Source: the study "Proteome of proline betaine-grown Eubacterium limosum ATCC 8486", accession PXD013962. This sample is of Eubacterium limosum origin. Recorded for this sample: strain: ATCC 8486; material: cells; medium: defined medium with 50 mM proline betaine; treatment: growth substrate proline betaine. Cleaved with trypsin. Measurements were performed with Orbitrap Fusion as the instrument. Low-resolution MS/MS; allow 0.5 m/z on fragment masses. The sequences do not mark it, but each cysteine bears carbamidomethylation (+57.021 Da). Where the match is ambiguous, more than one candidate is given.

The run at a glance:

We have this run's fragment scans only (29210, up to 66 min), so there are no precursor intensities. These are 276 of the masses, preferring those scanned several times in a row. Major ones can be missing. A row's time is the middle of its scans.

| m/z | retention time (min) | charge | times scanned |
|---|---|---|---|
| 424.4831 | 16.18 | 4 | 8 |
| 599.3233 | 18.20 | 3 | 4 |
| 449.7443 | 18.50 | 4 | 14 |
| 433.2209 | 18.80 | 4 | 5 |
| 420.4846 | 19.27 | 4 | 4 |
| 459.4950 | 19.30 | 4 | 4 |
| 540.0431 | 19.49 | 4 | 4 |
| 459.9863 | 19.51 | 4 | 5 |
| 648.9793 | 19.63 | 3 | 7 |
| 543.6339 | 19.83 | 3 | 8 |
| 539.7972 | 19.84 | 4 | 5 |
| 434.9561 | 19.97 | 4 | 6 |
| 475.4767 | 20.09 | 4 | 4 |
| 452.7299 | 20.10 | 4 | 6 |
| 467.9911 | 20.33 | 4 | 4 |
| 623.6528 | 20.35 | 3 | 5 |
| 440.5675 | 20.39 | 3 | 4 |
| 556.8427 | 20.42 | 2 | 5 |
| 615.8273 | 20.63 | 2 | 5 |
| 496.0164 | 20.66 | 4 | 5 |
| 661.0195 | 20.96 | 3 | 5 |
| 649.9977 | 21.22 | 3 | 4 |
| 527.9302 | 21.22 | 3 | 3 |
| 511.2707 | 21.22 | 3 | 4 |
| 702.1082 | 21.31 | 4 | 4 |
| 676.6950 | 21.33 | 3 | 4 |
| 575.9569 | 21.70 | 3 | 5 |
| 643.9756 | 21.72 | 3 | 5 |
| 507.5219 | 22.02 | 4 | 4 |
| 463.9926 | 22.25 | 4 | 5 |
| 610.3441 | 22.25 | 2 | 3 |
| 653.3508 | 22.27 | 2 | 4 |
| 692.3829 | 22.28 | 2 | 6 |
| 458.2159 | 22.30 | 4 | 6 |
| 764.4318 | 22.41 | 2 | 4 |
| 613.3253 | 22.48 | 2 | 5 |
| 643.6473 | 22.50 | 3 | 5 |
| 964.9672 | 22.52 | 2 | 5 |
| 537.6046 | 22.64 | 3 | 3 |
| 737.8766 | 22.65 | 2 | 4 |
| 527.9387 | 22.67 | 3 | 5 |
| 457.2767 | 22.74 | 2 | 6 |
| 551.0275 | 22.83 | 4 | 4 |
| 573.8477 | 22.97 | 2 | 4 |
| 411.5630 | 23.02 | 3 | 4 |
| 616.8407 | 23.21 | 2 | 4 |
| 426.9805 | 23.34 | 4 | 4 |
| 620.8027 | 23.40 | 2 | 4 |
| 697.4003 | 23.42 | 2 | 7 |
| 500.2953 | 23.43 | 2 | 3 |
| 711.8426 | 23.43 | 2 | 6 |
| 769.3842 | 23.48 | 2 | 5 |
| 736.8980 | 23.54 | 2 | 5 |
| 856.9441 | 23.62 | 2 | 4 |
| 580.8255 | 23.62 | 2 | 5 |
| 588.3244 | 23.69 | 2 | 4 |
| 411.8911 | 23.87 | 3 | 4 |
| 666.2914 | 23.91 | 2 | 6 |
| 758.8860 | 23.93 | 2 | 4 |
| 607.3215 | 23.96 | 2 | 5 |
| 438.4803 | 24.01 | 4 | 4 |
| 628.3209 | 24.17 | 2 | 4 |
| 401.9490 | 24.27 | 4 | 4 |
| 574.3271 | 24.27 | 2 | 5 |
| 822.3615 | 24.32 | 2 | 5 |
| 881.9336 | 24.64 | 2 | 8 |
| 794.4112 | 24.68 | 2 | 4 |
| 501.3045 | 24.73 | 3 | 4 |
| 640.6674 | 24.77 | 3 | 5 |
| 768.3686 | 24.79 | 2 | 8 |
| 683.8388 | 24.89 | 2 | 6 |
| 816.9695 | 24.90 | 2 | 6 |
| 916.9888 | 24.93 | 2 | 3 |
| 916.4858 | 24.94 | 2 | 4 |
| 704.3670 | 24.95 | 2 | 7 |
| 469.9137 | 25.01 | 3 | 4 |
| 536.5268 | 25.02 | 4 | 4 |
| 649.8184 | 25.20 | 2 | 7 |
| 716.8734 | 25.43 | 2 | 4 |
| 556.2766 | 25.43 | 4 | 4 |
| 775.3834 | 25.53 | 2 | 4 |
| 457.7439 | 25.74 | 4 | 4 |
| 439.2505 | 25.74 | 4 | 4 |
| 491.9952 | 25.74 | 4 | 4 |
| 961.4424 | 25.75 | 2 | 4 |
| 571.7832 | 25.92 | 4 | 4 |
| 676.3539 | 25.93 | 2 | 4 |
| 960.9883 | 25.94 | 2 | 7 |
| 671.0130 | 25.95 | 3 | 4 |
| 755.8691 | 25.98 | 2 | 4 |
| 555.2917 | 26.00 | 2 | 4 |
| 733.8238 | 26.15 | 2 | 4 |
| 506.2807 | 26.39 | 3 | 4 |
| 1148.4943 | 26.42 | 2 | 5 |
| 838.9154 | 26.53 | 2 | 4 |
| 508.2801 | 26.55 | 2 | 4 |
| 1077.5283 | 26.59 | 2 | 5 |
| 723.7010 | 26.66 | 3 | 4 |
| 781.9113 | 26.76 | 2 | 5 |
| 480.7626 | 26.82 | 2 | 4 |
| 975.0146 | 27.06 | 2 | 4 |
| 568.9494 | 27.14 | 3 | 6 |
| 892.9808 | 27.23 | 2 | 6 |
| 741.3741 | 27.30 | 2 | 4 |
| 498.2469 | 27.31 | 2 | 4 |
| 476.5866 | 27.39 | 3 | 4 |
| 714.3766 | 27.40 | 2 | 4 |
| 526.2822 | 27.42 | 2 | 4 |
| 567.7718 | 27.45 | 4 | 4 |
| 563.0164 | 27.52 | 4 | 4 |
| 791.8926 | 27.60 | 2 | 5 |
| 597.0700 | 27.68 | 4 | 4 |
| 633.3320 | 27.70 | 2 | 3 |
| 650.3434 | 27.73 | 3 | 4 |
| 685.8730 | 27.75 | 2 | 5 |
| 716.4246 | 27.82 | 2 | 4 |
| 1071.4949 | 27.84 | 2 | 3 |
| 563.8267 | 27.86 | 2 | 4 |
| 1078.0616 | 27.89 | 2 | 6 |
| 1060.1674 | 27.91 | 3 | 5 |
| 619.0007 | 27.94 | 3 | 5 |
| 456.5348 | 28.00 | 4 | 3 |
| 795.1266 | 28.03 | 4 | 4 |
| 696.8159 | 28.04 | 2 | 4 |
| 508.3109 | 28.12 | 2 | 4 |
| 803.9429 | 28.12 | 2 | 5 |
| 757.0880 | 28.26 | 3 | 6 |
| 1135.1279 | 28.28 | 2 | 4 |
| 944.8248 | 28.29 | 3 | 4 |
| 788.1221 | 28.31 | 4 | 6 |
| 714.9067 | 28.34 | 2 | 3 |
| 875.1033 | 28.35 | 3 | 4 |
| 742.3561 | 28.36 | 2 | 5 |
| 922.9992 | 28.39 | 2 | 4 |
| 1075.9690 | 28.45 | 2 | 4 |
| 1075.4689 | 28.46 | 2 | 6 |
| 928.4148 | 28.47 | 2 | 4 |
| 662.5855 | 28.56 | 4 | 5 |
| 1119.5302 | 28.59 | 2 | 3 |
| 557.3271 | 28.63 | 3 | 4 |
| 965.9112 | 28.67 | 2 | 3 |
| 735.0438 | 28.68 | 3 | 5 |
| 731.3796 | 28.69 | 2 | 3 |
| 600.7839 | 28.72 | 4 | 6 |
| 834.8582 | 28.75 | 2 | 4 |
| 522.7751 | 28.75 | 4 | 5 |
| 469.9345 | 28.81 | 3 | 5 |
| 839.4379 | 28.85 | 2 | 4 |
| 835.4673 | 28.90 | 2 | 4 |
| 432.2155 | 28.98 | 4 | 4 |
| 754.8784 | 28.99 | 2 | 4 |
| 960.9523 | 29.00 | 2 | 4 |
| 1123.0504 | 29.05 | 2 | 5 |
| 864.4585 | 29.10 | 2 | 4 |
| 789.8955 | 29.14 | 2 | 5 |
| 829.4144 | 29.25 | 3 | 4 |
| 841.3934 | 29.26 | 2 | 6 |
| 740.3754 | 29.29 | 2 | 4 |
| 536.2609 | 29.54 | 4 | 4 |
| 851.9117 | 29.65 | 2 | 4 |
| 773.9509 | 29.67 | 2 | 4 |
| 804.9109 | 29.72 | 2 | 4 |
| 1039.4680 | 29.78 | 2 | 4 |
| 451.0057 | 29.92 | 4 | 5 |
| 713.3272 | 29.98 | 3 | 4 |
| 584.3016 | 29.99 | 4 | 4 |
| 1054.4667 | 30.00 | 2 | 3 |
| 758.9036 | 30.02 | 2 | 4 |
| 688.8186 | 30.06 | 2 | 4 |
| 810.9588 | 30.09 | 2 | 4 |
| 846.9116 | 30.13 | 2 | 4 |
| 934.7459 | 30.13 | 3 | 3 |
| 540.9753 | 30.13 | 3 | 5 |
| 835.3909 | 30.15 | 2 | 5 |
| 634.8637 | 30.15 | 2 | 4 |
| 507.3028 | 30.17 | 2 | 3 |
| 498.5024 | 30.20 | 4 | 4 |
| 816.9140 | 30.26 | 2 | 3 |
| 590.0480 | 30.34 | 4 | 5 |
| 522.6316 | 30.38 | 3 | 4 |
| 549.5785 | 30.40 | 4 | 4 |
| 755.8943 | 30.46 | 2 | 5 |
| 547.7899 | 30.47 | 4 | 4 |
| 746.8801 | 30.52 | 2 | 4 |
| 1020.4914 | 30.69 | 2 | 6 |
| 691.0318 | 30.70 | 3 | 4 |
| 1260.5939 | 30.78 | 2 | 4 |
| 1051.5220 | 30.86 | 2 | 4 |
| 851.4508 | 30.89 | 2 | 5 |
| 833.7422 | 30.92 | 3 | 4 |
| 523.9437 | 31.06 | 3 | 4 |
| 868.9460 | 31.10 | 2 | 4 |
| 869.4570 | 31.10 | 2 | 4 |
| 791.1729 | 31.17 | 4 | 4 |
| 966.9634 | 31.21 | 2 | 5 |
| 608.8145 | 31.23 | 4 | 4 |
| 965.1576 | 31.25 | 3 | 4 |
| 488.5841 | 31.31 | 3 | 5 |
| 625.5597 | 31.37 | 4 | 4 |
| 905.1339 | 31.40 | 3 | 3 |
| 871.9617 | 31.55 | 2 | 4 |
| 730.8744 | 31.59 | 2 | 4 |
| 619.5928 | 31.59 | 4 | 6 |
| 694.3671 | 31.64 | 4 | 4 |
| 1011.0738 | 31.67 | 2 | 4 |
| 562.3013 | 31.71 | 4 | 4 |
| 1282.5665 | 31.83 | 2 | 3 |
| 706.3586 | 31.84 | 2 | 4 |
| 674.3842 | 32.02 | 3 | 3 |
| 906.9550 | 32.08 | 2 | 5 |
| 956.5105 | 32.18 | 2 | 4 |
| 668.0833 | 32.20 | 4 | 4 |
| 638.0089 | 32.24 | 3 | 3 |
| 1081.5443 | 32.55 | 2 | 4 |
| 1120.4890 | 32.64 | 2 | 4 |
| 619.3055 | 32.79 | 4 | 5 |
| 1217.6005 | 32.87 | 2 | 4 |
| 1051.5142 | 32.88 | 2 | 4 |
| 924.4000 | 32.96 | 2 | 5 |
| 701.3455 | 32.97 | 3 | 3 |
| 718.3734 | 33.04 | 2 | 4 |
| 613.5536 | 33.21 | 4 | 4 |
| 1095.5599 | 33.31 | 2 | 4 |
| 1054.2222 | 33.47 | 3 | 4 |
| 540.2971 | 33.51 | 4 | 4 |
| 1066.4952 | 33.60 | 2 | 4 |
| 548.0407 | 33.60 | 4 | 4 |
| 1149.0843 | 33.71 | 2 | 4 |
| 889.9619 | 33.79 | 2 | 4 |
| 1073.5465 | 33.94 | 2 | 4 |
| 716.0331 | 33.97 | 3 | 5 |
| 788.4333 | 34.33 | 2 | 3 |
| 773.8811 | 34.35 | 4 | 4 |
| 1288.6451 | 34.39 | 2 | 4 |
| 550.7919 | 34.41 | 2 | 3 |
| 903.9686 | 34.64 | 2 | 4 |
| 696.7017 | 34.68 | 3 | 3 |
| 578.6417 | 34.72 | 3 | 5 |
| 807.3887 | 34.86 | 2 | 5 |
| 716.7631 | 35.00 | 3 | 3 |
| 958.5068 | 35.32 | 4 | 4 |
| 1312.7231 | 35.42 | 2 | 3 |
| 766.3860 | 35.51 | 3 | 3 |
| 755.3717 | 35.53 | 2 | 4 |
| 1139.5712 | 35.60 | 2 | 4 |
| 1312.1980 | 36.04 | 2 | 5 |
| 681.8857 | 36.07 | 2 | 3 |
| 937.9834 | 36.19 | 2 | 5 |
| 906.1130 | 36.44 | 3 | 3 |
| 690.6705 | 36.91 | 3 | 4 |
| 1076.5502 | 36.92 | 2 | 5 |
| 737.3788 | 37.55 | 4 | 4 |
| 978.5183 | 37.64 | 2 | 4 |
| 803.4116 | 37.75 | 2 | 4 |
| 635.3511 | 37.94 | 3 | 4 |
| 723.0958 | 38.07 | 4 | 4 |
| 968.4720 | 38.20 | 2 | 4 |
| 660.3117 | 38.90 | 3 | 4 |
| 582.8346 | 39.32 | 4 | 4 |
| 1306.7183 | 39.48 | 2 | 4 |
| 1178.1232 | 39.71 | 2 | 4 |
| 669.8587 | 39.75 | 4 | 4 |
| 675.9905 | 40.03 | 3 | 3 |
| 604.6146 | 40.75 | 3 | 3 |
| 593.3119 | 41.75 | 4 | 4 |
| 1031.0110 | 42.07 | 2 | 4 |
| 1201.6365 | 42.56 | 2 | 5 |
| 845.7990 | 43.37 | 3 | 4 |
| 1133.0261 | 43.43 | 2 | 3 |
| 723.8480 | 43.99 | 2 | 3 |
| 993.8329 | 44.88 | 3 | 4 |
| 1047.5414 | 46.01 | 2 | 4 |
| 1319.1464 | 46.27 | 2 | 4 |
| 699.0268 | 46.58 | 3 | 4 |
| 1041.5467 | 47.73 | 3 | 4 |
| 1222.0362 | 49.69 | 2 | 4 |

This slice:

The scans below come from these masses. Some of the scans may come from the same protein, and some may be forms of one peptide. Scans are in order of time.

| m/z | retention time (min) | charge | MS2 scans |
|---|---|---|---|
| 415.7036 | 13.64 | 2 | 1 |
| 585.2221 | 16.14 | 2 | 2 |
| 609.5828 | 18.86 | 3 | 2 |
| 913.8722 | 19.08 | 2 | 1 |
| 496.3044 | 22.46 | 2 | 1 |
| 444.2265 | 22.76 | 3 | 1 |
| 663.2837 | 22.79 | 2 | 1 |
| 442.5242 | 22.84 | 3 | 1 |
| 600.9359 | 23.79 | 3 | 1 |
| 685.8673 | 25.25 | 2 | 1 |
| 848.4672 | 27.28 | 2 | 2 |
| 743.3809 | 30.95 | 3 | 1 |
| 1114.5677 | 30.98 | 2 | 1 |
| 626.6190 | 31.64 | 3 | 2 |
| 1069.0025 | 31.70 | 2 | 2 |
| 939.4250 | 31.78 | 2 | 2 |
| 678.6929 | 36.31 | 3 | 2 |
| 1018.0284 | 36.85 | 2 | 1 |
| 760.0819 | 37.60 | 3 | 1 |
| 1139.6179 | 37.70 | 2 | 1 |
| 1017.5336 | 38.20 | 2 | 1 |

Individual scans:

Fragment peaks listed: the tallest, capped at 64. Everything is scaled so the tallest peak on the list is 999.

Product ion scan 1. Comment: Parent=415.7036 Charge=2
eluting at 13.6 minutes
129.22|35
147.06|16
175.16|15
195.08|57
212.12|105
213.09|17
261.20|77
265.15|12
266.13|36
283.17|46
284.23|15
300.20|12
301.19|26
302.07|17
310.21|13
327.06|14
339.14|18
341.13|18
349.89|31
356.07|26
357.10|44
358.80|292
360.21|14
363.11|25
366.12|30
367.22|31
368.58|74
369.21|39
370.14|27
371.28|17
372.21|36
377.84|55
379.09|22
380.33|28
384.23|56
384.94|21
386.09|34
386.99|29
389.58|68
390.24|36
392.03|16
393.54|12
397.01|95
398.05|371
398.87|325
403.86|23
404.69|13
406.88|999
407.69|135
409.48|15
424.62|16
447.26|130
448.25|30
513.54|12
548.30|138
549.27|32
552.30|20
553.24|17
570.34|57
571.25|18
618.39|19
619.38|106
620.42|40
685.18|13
Rank 1: NPATGENK
Estimated confidence: 99%
Assigned peaks: 261.20 [y2]; 390.24 [y3]; 447.26 [y4]; 548.30 [y5]; 619.38 [y6]; 358.80 [y7^2]; 212.12 [b2]; 283.17 [b3]; 384.23 [b4]; 570.34 [b6]; 129.22 [y1-H2O]; 372.21 [y3-H2O]; 195.08 [b2-NH3]; 266.13 [b3-NH3]; 366.12 [b4-H2O]; 367.22 [b4-NH3]; 552.30 [b6-H2O]; 406.88 [precursor-H2O^2]; 448.25 [y4 isotope]; 549.27 [y5 isotope]; 571.25 [b6 isotope]; 620.42 [y6 isotope]

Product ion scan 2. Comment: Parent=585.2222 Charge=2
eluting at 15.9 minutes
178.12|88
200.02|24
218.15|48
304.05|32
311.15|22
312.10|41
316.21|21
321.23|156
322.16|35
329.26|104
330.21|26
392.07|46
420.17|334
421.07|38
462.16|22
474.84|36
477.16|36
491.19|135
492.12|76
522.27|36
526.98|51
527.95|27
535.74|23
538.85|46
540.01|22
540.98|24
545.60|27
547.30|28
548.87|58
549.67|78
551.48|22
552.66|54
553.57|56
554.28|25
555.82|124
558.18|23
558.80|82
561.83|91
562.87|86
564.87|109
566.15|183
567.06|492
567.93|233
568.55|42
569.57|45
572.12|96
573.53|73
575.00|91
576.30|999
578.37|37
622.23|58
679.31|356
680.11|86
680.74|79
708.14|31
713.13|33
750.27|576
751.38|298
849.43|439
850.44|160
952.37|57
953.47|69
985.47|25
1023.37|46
Rank 1: CCVAGCEDAK
Estimated confidence: 99%
Assigned peaks: 218.15 [y2]; 462.16 [y4]; 622.23 [y5]; 679.31 [y6]; 750.27 [y7]; 849.43 [y8]; 321.23 [b2]; 420.17 [b3]; 491.19 [b4]; 952.37 [b8]; 1023.37 [b9]; 316.21 [y3-NH3]; 576.30 [precursor-H2O^2]; 421.07 [b3 isotope]; 680.11 [y6 isotope]; 751.38 [y7 isotope]; 850.44 [y8 isotope]

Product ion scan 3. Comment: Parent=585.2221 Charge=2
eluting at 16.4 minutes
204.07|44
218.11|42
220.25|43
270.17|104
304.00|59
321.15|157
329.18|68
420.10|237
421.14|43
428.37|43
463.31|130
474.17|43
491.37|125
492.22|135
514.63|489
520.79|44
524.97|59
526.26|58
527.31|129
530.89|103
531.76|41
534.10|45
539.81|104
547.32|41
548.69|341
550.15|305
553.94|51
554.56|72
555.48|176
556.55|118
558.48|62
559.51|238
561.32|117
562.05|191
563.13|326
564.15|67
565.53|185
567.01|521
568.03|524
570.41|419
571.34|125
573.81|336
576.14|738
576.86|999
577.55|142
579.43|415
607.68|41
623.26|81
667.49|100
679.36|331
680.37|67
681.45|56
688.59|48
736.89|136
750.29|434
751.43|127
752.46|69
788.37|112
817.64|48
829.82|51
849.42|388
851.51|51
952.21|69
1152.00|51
Same precursor as scan 2 and at about the same time. Shared peaks include that scan's b2, b3, b4, b8, y2, y6, y7 and y8.
Rank 1: CCVAGCEDAK
Estimated confidence: 99%
Assigned peaks: 218.11 [y2]; 679.36 [y6]; 750.29 [y7]; 849.42 [y8]; 321.15 [b2]; 420.10 [b3]; 491.37 [b4]; 952.21 [b8]; 463.31 [a4]; 576.14 [precursor-H2O^2]; 421.14 [b3 isotope]; 751.43 [y7 isotope]

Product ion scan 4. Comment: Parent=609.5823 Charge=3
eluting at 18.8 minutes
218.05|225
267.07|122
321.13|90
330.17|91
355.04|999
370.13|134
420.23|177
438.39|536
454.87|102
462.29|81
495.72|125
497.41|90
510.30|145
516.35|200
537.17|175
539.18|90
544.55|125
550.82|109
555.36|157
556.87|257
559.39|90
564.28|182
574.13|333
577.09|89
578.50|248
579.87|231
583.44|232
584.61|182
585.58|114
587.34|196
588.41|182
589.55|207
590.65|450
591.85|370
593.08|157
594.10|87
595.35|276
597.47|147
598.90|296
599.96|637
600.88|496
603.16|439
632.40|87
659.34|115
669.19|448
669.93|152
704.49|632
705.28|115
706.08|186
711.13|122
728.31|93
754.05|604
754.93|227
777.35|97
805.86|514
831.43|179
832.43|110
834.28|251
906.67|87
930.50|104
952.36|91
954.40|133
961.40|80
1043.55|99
Against scan 2, this peptide measures about 657.30 Da heavier. Shared peaks include scan 2's b2, b3, b8, y2 and y4.
Rank 1: CCVAGCEDAKVDEDAK
Estimated confidence: 99%
Assigned peaks: 218.05 [y2]; 462.29 [y4]; 577.09 [y5]; 438.39 [y8^2]; 495.72 [y9^2]; 669.19 [y12^2]; 704.49 [y13^2]; 754.05 [y14^2]; 321.13 [b2]; 420.23 [b3]; 952.36 [b8]

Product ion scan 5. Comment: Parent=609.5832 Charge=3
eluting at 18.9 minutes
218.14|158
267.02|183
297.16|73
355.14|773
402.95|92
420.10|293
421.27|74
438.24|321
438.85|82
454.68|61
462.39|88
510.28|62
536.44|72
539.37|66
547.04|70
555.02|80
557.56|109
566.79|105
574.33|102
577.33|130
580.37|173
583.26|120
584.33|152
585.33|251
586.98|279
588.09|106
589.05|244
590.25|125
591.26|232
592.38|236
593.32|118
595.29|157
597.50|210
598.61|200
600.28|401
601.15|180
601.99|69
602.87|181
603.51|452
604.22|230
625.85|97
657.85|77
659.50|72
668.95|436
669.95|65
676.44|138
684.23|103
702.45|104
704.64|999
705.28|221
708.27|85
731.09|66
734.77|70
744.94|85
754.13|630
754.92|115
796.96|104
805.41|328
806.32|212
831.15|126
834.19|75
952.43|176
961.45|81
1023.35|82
The same precursor as scan 4 and at about the same time. The peaks in common include that scan's b8, y2, y4, y5, y8^2, y12^2, y13^2 and y14^2.
Rank 1: CCVAGCEDAKVDEDAK
Estimated confidence: 99%
Assigned peaks: 218.14 [y2]; 462.39 [y4]; 577.33 [y5]; 676.44 [y6]; 402.95 [y7^2]; 438.24 [y8^2]; 668.95 [y12^2]; 704.64 [y13^2]; 754.13 [y14^2]; 834.19 [y15^2]; 420.10 [b3]; 708.27 [b6]; 952.43 [b8]; 1023.35 [b9]; 625.85 [b11^2]; 805.41 [b14^2]; 603.51 [precursor-H2O^3]; 421.27 [b3 isotope]

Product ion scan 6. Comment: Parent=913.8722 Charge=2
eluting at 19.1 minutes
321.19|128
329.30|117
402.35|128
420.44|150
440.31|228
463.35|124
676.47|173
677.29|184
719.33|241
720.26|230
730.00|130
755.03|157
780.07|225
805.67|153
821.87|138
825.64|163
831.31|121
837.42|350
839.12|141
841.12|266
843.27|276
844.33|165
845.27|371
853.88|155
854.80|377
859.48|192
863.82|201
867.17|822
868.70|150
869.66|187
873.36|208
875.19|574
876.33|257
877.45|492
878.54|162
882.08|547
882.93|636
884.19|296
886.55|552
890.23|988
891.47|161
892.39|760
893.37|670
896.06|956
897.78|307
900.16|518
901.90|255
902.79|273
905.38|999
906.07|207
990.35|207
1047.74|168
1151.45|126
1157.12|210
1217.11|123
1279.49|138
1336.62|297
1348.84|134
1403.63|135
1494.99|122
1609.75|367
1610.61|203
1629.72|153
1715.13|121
Same neutral mass as scan 5, at another charge and at about the same time. Recurring here: that scan's b3, b14^2 and y6.
Rank 1: CCVAGCEDAKVDEDAK
Estimated confidence: 99%
Assigned peaks: 676.47 [y6]; 875.19 [y8]; 990.35 [y9]; 1279.49 [y11]; 1336.62 [y12]; 321.19 [b2]; 420.44 [b3]; 837.42 [b7]; 1151.45 [b10]; 1609.75 [b14]; 805.67 [b14^2]; 841.12 [b15^2]; 402.35 [b3-H2O]; 463.35 [a4]; 876.33 [y8 isotope]; 1610.61 [b14 isotope]

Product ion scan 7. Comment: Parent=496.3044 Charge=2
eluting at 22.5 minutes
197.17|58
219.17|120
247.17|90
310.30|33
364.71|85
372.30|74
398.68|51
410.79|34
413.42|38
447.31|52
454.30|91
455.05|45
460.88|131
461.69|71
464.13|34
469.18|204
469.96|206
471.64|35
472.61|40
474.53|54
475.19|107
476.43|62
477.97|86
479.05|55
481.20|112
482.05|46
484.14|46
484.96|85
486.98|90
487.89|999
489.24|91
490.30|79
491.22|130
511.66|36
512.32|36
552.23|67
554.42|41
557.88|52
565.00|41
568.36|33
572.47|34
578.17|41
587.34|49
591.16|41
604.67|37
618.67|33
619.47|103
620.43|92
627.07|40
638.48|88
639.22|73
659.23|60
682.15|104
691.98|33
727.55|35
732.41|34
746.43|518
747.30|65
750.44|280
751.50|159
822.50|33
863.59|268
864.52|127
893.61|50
Rank 1: KIMPLVYK
Estimated confidence: 50%
Assigned peaks: 619.47 [y5]; 750.44 [y6]; 863.59 [y7]; 751.50 [y6 isotope]; 864.52 [y7 isotope]

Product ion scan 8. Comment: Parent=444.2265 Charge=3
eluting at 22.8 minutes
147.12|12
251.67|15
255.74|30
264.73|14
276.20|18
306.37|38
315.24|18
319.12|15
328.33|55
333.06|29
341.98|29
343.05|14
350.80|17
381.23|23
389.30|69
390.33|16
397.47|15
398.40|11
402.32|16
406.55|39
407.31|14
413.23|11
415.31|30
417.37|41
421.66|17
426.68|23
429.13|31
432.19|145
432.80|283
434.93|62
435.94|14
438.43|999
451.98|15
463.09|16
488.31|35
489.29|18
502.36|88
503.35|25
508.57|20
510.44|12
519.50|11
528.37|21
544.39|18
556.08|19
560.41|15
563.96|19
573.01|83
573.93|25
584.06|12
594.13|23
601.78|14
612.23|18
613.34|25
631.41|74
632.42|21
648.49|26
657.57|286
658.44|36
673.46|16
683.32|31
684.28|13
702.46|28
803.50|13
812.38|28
Rank 1: QFHDTAELLEK
Estimated confidence: 99%
Assigned peaks: 389.30 [y3]; 502.36 [y4]; 631.41 [y5]; 702.46 [y6]; 415.31 [b7^2]; 812.38 [b7-NH3]; 438.43 [precursor-H2O^3]; 390.33 [y3 isotope]; 503.35 [y4 isotope]; 632.42 [y5 isotope]

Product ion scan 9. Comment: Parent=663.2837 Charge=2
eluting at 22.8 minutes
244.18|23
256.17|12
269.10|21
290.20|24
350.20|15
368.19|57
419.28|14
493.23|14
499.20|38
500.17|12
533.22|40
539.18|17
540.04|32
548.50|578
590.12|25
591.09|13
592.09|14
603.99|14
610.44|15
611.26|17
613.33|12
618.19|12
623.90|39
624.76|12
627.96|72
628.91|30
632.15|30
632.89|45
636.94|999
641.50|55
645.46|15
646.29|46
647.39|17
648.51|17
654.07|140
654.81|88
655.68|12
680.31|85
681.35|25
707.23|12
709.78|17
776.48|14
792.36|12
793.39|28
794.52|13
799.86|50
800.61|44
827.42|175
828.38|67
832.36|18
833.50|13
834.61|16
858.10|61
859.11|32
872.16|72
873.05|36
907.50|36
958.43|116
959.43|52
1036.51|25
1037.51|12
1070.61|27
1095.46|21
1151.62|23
Rank 1: TEHMFFNEDR
Estimated confidence: 99%
Assigned peaks: 290.20 [y2]; 533.22 [y4]; 680.31 [y5]; 827.42 [y6]; 958.43 [y7]; 1095.46 [y8]; 548.50 [y8^2]; 368.19 [b3]; 499.20 [b4]; 646.29 [b5]; 793.39 [b6]; 907.50 [b7]; 1036.51 [b8]; 1151.62 [b9]; 654.07 [precursor-H2O^2]; 500.17 [b4 isotope]; 647.39 [b5 isotope]; 681.35 [y5 isotope]; 794.52 [b6 isotope]; 828.38 [y6 isotope]; 959.43 [y7 isotope]; 1037.51 [b8 isotope]

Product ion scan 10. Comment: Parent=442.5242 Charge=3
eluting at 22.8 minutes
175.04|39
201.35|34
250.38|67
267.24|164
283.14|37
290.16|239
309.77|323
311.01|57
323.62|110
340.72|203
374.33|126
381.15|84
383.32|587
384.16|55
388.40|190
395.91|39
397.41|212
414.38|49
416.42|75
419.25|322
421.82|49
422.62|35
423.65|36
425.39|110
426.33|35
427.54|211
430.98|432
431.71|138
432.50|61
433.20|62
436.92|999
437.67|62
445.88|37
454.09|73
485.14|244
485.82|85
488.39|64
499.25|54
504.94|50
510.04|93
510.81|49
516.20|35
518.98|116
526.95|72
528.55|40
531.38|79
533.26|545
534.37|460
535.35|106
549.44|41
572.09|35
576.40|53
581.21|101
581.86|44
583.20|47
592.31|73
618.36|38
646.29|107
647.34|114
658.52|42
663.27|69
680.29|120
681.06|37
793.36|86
The same neutral mass as scan 9, in a different charge state and at about the same time. The peaks in common include that scan's b4, b5, b6, y2, y4 and y5.
Rank 1: TEHMFFNEDR
Estimated confidence: 99%
Assigned peaks: 290.16 [y2]; 419.25 [y3]; 533.26 [y4]; 267.24 [y4^2]; 680.29 [y5]; 340.72 [y5^2]; 414.38 [y6^2]; 499.25 [b4]; 646.29 [b5]; 323.62 [b5^2]; 793.36 [b6]; 397.41 [b6^2]; 518.98 [b8^2]; 576.40 [b9^2]; 516.20 [y4-NH3]; 388.40 [b6-H2O^2]; 436.92 [precursor-H2O^3]

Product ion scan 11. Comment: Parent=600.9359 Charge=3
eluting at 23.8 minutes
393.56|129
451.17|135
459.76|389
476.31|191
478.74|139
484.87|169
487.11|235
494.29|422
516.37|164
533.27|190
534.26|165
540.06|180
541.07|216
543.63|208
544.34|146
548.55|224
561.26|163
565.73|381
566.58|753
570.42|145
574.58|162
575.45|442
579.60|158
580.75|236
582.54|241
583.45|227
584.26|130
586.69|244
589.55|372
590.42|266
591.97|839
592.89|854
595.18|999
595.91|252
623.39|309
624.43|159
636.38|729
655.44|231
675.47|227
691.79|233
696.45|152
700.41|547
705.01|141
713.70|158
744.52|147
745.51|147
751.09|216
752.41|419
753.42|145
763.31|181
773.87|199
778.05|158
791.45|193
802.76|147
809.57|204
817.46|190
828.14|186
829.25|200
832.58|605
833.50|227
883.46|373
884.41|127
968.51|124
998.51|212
Rank 1: HYKDMQDMEFTVEK
Estimated confidence: 99%
Assigned peaks: 476.31 [y4]; 623.39 [y5]; 752.41 [y6]; 883.46 [y7]; 998.51 [y8]; 751.09 [y12^2]; 832.58 [y13^2]; 544.34 [b4]; 675.47 [b5]; 459.76 [b7^2]; 589.55 [b9^2]; 763.31 [b12^2]; 828.14 [b13^2]; 595.18 [precursor-H2O^3]; 624.43 [y5 isotope]; 753.42 [y6 isotope]; 884.41 [y7 isotope]

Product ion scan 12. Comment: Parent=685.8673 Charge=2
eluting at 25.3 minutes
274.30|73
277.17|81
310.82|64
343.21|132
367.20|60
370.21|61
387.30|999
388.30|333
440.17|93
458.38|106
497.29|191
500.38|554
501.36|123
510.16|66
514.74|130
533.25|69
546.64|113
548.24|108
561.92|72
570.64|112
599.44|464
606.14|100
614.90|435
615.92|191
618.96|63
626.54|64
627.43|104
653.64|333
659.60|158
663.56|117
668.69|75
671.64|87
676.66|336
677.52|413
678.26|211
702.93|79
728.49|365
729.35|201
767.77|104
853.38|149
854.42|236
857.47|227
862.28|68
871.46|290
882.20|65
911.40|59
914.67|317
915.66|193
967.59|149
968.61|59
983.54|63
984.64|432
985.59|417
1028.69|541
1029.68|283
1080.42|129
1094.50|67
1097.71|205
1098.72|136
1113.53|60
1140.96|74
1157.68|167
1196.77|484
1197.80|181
Rank 1: AAAENGEEVILVR
Estimated confidence: 99%
Assigned peaks: 274.30 [y2]; 387.30 [y3]; 500.38 [y4]; 599.44 [y5]; 728.49 [y6]; 857.47 [y7]; 914.67 [y8]; 1028.69 [y9]; 1157.68 [y10]; 614.90 [y11^2]; 343.21 [b4]; 871.46 [b9]; 984.64 [b10]; 1097.71 [b11]; 1196.77 [b12]; 370.21 [y3-NH3]; 440.17 [b5-NH3]; 497.29 [b6-NH3]; 853.38 [b9-H2O]; 854.42 [b9-NH3]; 967.59 [b10-NH3]; 676.66 [precursor-H2O^2]; 388.30 [y3 isotope]; 501.36 [y4 isotope]; 729.35 [y6 isotope]; 915.66 [y8 isotope]; 968.61 [b10-NH3 isotope]; 1029.68 [y9 isotope]; 1098.72 [b11 isotope]; 1197.80 [b12 isotope]

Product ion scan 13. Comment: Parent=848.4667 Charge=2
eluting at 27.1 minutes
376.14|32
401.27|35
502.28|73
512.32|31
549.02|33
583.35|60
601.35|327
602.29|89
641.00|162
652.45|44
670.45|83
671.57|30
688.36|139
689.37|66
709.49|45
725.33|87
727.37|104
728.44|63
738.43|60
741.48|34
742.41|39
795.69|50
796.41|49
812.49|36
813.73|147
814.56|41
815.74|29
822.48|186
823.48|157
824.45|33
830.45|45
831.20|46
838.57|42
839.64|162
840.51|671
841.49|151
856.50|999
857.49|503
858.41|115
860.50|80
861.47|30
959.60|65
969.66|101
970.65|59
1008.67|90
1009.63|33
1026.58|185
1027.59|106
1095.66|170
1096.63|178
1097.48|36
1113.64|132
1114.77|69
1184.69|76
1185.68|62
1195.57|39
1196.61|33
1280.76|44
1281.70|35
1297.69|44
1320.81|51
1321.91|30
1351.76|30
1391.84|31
Rank 1: EAVVLASGLPASPGAATGK
Estimated confidence: 99%
Assigned peaks: 376.14 [y4]; 601.35 [y7]; 688.36 [y8]; 856.50 [y10]; 969.66 [y11]; 1026.58 [y12]; 1113.64 [y13]; 1184.69 [y14]; 1297.69 [y15]; 512.32 [b5]; 670.45 [b7]; 727.37 [b8]; 840.51 [b9]; 1008.67 [b11]; 1095.66 [b12]; 1320.81 [b15]; 1391.84 [b16]; 741.48 [y9-H2O]; 742.41 [y9-NH3]; 838.57 [y10-H2O]; 1096.63 [y13-NH3]; 1280.76 [y15-NH3]; 652.45 [b7-H2O]; 709.49 [b8-H2O]; 822.48 [b9-H2O]; 812.49 [a9]; 839.64 [precursor-H2O^2]; 602.29 [y7 isotope]; 671.57 [b7 isotope]; 689.37 [y8 isotope]; 728.44 [b8 isotope]; 841.49 [b9 isotope]; 857.49 [y10 isotope]; 970.65 [y11 isotope]; 1027.59 [y12 isotope]; 1097.48 [y13-NH3 isotope]; 1114.77 [y13 isotope]; 1185.68 [y14 isotope]; 1281.70 [y15-NH3 isotope]; 1321.91 [b15 isotope]

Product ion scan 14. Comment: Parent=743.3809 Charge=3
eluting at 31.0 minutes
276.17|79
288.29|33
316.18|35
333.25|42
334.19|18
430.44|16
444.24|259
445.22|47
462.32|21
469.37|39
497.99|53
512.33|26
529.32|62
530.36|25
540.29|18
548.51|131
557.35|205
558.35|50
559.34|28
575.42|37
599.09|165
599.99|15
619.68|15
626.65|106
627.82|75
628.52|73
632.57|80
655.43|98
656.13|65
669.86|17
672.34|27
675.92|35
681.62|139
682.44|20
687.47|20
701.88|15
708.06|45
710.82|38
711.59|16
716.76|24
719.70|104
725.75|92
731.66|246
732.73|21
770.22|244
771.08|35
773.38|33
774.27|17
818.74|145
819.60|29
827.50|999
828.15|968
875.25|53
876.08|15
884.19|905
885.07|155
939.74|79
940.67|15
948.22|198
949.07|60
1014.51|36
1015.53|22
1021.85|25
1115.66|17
Rank 1: EGFQIDTQLTTGHLQEVVGR
Estimated confidence: 99%
Assigned peaks: 687.47 [y6]; 469.37 [y8^2]; 548.51 [y10^2]; 599.09 [y11^2]; 655.43 [y12^2]; 719.70 [y13^2]; 770.22 [y14^2]; 827.50 [y15^2]; 884.19 [y16^2]; 948.22 [y17^2]; 681.62 [y18^3]; 462.32 [b4]; 575.42 [b5]; 316.18 [b3-H2O]; 444.24 [b4-H2O]; 557.35 [b5-H2O]; 672.34 [b6-H2O]; 773.38 [b7-H2O]; 1014.51 [b9-H2O]; 818.74 [y15-H2O^2 or y15-NH3^2]; 558.35 [b5-H2O isotope]; 774.27 [b7-H2O isotope]

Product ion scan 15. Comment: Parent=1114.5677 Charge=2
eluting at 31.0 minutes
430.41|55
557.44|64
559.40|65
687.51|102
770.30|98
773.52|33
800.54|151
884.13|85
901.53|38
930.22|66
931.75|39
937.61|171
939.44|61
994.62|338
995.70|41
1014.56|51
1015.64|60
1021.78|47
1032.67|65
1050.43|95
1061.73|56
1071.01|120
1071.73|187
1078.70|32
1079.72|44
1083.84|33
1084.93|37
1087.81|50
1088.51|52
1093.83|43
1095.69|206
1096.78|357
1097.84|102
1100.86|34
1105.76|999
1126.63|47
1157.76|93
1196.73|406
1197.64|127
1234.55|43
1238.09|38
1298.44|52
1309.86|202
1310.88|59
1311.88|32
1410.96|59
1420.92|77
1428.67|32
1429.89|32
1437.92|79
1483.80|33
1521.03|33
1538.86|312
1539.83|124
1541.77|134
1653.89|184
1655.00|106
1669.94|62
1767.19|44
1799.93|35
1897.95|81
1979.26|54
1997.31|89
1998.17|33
Same neutral mass as scan 14, in a different charge state and at about the same time. The peaks in common include that scan's y6, y14^2 and y16^2.
Rank 1: EGFQIDTQLTTGHLQEVVGR
Estimated confidence: 99%
Assigned peaks: 430.41 [y4]; 559.40 [y5]; 687.51 [y6]; 800.54 [y7]; 937.61 [y8]; 994.62 [y9]; 1095.69 [y10]; 1196.73 [y11]; 1309.86 [y12]; 1437.92 [y13]; 1538.86 [y14]; 770.30 [y14^2]; 1653.89 [y15]; 1767.19 [y16]; 884.13 [y16^2]; 1021.78 [y18^2]; 1050.43 [y19^2]; 1032.67 [b9]; 1234.55 [b11]; 1428.67 [b13]; 1541.77 [b14]; 1669.94 [b15]; 1897.95 [b17]; 1997.31 [b18]; 1078.70 [y10-NH3]; 1420.92 [y13-NH3]; 1521.03 [y14-H2O]; 557.44 [b5-H2O]; 773.52 [b7-H2O]; 901.53 [b8-H2O]; 1014.56 [b9-H2O]; 1015.64 [b9-NH3]; 1979.26 [b18-H2O]; 1105.76 [precursor-H2O^2]; 995.70 [y9 isotope]; 1197.64 [y11 isotope]; 1310.88 [y12 isotope]; 1539.83 [y14 isotope]; 1655.00 [y15 isotope]; 1998.17 [b18 isotope]

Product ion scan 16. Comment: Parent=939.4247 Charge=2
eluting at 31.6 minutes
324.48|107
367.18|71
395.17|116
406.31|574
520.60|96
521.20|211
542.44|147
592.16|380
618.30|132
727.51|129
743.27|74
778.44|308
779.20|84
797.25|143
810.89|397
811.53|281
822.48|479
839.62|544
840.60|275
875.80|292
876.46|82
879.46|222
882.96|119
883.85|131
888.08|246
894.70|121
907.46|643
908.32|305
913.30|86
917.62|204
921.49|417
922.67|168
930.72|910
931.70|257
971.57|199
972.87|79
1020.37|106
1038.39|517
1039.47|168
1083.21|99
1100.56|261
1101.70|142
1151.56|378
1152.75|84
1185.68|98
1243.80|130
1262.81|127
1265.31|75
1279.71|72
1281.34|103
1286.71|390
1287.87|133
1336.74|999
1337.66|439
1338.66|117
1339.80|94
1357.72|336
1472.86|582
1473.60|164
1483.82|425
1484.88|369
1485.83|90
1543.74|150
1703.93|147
Rank 1: LSGHFGQLMEWADACR
Estimated confidence: 99%
Assigned peaks: 406.31 [y3]; 521.20 [y4]; 592.16 [y5]; 778.44 [y6]; 907.46 [y7]; 1038.39 [y8]; 1151.56 [y9]; 1279.71 [y10]; 1336.74 [y11]; 1483.82 [y12]; 810.89 [y13^2]; 839.62 [y14^2]; 882.96 [y15^2]; 395.17 [b4]; 542.44 [b5]; 727.51 [b7]; 971.57 [b9]; 1100.56 [b10]; 1286.71 [b11]; 1357.72 [b12]; 1472.86 [b13]; 1543.74 [b14]; 1703.93 [b15]; 822.48 [b8-H2O]; 367.18 [a4]; 930.72 [precursor-H2O^2]; 908.32 [y7 isotope]; 1039.47 [y8 isotope]; 1101.70 [b10 isotope]; 1152.75 [y9 isotope]; 1287.87 [b11 isotope]; 1337.66 [y11 isotope]; 1484.88 [y12 isotope]

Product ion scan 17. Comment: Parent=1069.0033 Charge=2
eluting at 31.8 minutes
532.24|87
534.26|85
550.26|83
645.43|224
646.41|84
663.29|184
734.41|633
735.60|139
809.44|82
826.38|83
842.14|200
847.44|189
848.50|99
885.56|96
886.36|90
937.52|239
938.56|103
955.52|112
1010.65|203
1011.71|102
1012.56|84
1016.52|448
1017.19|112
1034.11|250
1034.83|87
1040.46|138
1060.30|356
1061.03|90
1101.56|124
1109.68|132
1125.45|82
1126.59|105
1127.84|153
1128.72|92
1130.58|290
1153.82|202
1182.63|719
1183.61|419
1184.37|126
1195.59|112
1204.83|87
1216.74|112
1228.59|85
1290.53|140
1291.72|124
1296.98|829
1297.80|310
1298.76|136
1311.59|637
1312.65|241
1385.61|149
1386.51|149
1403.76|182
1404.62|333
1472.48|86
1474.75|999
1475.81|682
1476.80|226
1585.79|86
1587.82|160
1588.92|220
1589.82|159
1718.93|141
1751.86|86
Rank 1: VGTEYIYEGDYISLDGSAGK
Estimated confidence: 99%
Assigned peaks: 534.26 [y6]; 734.41 [y8]; 847.44 [y9]; 1010.65 [y10]; 1125.45 [y11]; 1182.63 [y12]; 1311.59 [y13]; 1474.75 [y14]; 1587.82 [y15]; 550.26 [b5]; 663.29 [b6]; 826.38 [b7]; 955.52 [b8]; 1290.53 [b11]; 1403.76 [b12]; 1718.93 [b15]; 532.24 [b5-H2O]; 645.43 [b6-H2O]; 937.52 [b8-H2O]; 1109.68 [b10-H2O]; 1385.61 [b12-H2O]; 1585.79 [b14-H2O]; 1060.30 [precursor-H2O^2]; 646.41 [b6-H2O isotope]; 735.60 [y8 isotope]; 848.50 [y9 isotope]; 938.56 [b8-H2O isotope]; 1011.71 [y10 isotope]; 1183.61 [y12 isotope]; 1291.72 [b11 isotope]; 1312.65 [y13 isotope]; 1386.51 [b12-H2O isotope]; 1475.81 [y14 isotope]

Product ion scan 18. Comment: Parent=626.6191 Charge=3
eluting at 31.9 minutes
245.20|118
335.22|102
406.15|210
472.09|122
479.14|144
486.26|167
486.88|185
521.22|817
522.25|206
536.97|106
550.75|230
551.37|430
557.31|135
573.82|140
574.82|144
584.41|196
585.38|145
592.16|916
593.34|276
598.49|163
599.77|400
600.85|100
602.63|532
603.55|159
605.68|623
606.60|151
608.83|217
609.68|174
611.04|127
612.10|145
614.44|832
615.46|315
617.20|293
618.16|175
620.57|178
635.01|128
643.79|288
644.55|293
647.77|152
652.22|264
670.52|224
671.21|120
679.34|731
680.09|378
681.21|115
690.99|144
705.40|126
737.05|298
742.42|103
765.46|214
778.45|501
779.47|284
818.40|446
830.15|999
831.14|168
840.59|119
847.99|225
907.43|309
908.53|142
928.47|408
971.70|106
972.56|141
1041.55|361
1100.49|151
Same neutral mass as scan 16, in a different charge state and at about the same time. Recurring here: scan 16's b9, b10, y3, y4, y5, y6 and y7.
Rank 1: LSGHFGQLMEWADACR
Estimated confidence: 99%
Assigned peaks: 335.22 [y2]; 406.15 [y3]; 521.22 [y4]; 592.16 [y5]; 778.45 [y6]; 907.43 [y7]; 742.42 [y12^2]; 840.59 [b8]; 971.70 [b9]; 486.26 [b9^2]; 1100.49 [b10]; 550.75 [b10^2]; 643.79 [b11^2]; 679.34 [b12^2]; 737.05 [b13^2]; 635.01 [b11-H2O^2]; 670.52 [b12-H2O^2]; 522.25 [y4 isotope]; 593.34 [y5 isotope]; 779.47 [y6 isotope]; 908.53 [y7 isotope]

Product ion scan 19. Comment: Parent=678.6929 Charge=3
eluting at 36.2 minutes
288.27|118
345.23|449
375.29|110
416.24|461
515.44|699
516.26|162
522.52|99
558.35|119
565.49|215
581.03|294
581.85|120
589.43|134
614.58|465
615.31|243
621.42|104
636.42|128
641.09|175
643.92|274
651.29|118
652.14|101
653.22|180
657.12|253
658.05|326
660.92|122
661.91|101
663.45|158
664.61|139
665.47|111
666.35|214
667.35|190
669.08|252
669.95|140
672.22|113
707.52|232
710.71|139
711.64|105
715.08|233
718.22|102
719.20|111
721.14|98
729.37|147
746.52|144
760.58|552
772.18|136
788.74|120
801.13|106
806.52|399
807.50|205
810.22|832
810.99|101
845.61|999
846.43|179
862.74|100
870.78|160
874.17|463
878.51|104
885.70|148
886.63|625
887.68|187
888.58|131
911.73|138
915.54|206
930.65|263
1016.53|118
Rank 1: LFGEFLVNAQGEDVVAGIR
Estimated confidence: 99%
Assigned peaks: 288.27 [y2]; 345.23 [y3]; 416.24 [y4]; 515.44 [y5]; 614.58 [y6]; 729.37 [y7]; 915.54 [y9]; 522.52 [y10^2]; 721.14 [y14^2]; 707.52 [b6]; 806.52 [b7]; 760.58 [b14^2]; 810.22 [b15^2]; 845.61 [b16^2]; 874.17 [b17^2]; 930.65 [b18^2]; 516.26 [y5 isotope]; 807.50 [b7 isotope]

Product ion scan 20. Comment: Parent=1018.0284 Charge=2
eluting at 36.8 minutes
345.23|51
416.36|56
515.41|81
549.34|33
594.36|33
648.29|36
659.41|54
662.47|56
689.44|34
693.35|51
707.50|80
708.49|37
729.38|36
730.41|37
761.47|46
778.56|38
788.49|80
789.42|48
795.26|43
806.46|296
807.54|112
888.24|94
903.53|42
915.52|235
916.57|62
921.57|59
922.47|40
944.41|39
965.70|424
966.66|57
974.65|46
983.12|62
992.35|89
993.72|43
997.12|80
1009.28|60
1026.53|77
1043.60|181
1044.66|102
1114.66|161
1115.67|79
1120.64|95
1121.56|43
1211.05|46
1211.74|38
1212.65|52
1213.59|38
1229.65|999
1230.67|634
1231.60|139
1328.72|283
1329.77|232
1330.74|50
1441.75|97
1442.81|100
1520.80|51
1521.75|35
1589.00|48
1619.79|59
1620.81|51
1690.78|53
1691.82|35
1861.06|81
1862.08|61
Against scan 19, the neutral mass is about 0.99 Da heavier. The peaks in common include that scan's b6, b7, y3, y4, y5, y7 and y9.
Rank 1: LFGEFLVN[+0.9840]AQGEDVVAGIR
Estimated confidence: 99%
Assigned peaks: 345.23 [y3]; 416.36 [y4]; 515.41 [y5]; 729.38 [y7]; 915.52 [y9]; 1043.60 [y10]; 1114.66 [y11]; 1229.65 [y12]; 1328.72 [y13]; 1441.75 [y14]; 1589.00 [y15]; 888.24 [y17^2]; 594.36 [b5]; 707.50 [b6]; 806.46 [b7]; 921.57 [b8]; 1120.64 [b10]; 1520.80 [b14]; 1619.79 [b15]; 1690.78 [b16]; 1861.06 [b18]; 1026.53 [y10-NH3]; 1211.74 [y12-H2O]; 1212.65 [y12-NH3]; 689.44 [b6-H2O]; 788.49 [b7-H2O]; 903.53 [b8-H2O]; 974.65 [b9-H2O]; 778.56 [a7]; 1009.28 [precursor-H2O^2]; 708.49 [b6 isotope]; 807.54 [b7 isotope]; 916.57 [y9 isotope]; 922.47 [b8 isotope]; 1044.66 [y10 isotope]; 1115.67 [y11 isotope]; 1121.56 [b10 isotope]; 1213.59 [y12-NH3 isotope]; 1230.67 [y12 isotope]; 1329.77 [y13 isotope]; 1442.81 [y14 isotope]; 1521.75 [b14 isotope]; 1620.81 [b15 isotope]; 1691.82 [b16 isotope]; 1862.08 [b18 isotope]

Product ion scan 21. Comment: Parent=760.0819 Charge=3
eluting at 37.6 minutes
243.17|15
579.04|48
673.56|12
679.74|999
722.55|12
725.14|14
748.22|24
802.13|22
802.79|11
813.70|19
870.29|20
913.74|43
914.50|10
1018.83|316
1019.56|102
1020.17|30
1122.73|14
Rank 1: IEPLSLDQLLHPTFDEVALK
Estimated confidence: 90%
Assigned peaks: 1019.56 [y9]; 579.04 [y10^2]; 913.74 [y16^2]; 1018.83 [y18^2]; 679.74 [y18^3]; 1122.73 [b10]

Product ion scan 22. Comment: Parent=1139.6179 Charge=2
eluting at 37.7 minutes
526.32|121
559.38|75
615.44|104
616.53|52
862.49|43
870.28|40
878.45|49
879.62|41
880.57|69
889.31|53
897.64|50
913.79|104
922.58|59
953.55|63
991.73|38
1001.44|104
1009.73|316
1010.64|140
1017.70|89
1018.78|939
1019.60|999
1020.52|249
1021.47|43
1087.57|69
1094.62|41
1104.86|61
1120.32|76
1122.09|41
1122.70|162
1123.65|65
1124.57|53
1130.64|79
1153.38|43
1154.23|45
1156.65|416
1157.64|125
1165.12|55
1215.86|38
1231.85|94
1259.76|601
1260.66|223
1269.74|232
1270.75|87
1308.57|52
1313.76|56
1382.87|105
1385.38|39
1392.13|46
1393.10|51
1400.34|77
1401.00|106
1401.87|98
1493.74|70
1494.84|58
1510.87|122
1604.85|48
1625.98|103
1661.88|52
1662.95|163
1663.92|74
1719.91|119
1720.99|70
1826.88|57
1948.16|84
The same neutral mass as scan 21, in a different charge state and at about the same time. The peaks in common include that scan's b10, y9, y16^2 and y18^2.
Rank 1: IEPLSLDQLLHPTFDEVALK
Estimated confidence: 99%
Assigned peaks: 559.38 [y5]; 922.58 [y8]; 1019.60 [y9]; 1156.65 [y10]; 1269.74 [y11]; 1382.87 [y12]; 1510.87 [y13]; 1625.98 [y14]; 913.79 [y16^2]; 1018.78 [y18^2]; 1009.73 [b9]; 1122.70 [b10]; 1259.76 [b11]; 1604.85 [b14]; 1719.91 [b15]; 1948.16 [b17]; 878.45 [b8-H2O]; 991.73 [b9-H2O]; 1094.62 [a10]; 1231.85 [a11]; 1130.64 [precursor-H2O^2]; 1010.64 [b9 isotope]; 1020.52 [y9 isotope]; 1123.65 [b10 isotope]; 1157.64 [y10 isotope]; 1260.66 [b11 isotope]; 1270.75 [y11 isotope]

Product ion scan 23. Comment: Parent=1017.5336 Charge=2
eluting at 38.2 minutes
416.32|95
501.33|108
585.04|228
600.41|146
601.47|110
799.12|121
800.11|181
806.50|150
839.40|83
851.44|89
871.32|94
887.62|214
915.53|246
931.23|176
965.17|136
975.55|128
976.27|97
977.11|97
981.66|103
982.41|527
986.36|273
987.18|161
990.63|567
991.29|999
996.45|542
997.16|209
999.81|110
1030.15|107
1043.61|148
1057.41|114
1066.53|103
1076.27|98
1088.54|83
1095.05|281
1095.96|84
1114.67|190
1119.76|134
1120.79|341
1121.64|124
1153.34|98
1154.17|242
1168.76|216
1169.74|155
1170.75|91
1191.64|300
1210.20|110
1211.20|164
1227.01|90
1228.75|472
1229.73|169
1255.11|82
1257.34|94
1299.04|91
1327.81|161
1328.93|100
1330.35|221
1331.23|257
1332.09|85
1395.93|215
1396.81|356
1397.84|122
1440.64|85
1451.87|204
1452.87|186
The same neutral mass as scan 19, in a different charge state, but 2 min later. The peaks in common include scan 19's b7, y4 and y9.
Rank 1: LFGEFLVNAQGEDVVAGIR
Estimated confidence: 90%
Assigned peaks: 416.32 [y4]; 915.53 [y9]; 1043.61 [y10]; 1114.67 [y11]; 1228.75 [y12]; 1327.81 [y13]; 1440.64 [y14]; 887.62 [y17^2]; 806.50 [b7]; 991.29 [b9]; 1119.76 [b10]; 1229.73 [y12 isotope]; 1328.93 [y13 isotope]

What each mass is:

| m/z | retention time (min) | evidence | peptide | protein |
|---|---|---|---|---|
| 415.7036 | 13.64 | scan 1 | NPATGENK | Pyruvate, phosphate dikinase (A0AAC9QWD3) |
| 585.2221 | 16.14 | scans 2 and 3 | CCVAGCEDAK | Pyruvate, phosphate dikinase (A0AAC9QWD3) |
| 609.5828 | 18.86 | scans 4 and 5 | CCVAGCEDAKVDEDAK | Pyruvate, phosphate dikinase (A0AAC9QWD3) |
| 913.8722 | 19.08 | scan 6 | CCVAGCEDAKVDEDAK | Pyruvate, phosphate dikinase (A0AAC9QWD3) |
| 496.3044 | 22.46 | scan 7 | KIMPLVYK (uncertain) | Pyruvate, phosphate dikinase (A0AAC9QWD3), if the peptide is right |
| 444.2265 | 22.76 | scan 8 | QFHDTAELLEK | Pyruvate, phosphate dikinase (A0AAC9QWD3) |
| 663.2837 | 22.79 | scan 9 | TEHMFFNEDR | Pyruvate, phosphate dikinase (A0AAC9QWD3) |
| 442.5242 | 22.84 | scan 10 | TEHMFFNEDR | Pyruvate, phosphate dikinase (A0AAC9QWD3) |
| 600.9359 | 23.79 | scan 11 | HYKDMQDMEFTVEK | Pyruvate, phosphate dikinase (A0AAC9QWD3) |
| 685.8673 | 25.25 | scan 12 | AAAENGEEVILVR | Pyruvate, phosphate dikinase (A0AAC9QWD3) |
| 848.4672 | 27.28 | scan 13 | EAVVLASGLPASPGAATGK | Pyruvate, phosphate dikinase (A0AAC9QWD3) |
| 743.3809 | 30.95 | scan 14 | EGFQIDTQLTTGHLQEVVGR | Pyruvate, phosphate dikinase (A0AAC9QWD3) |
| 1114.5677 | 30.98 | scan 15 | EGFQIDTQLTTGHLQEVVGR | Pyruvate, phosphate dikinase (A0AAC9QWD3) |
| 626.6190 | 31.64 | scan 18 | LSGHFGQLMEWADACR | Pyruvate, phosphate dikinase (A0AAC9QWD3) |
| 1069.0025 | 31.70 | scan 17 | VGTEYIYEGDYISLDGSAGK | Pyruvate, phosphate dikinase (A0AAC9QWD3) |
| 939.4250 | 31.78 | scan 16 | LSGHFGQLMEWADACR | Pyruvate, phosphate dikinase (A0AAC9QWD3) |
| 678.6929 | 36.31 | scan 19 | LFGEFLVNAQGEDVVAGIR | Pyruvate, phosphate dikinase (A0AAC9QWD3) |
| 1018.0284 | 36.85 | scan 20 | LFGEFLVN[+0.9840]AQGEDVVAGIR | Pyruvate, phosphate dikinase (A0AAC9QWD3) |
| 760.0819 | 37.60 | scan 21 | IEPLSLDQLLHPTFDEVALK | Pyruvate, phosphate dikinase (A0AAC9QWD3) |
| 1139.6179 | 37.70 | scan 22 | IEPLSLDQLLHPTFDEVALK | Pyruvate, phosphate dikinase (A0AAC9QWD3) |
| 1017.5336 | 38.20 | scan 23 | LFGEFLVNAQGEDVVAGIR | Pyruvate, phosphate dikinase (A0AAC9QWD3) |

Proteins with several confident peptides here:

- Scans 1, 2, 3, 4, 5, 6, 8, 9, 10, 11, 12, 13, 14, 15, 16, 17, 18, 19, 20, 21, 22 and 23: 13 peptides of Pyruvate, phosphate dikinase (B2M23_15665, A0AAC9QWD3). These scans cover residues 163-182, 259-285, 303-327, 367-405, 415-427, 465-480, 484-503, 516-531 and 561-570 of its 875 residues. Scan 7 may belong here too.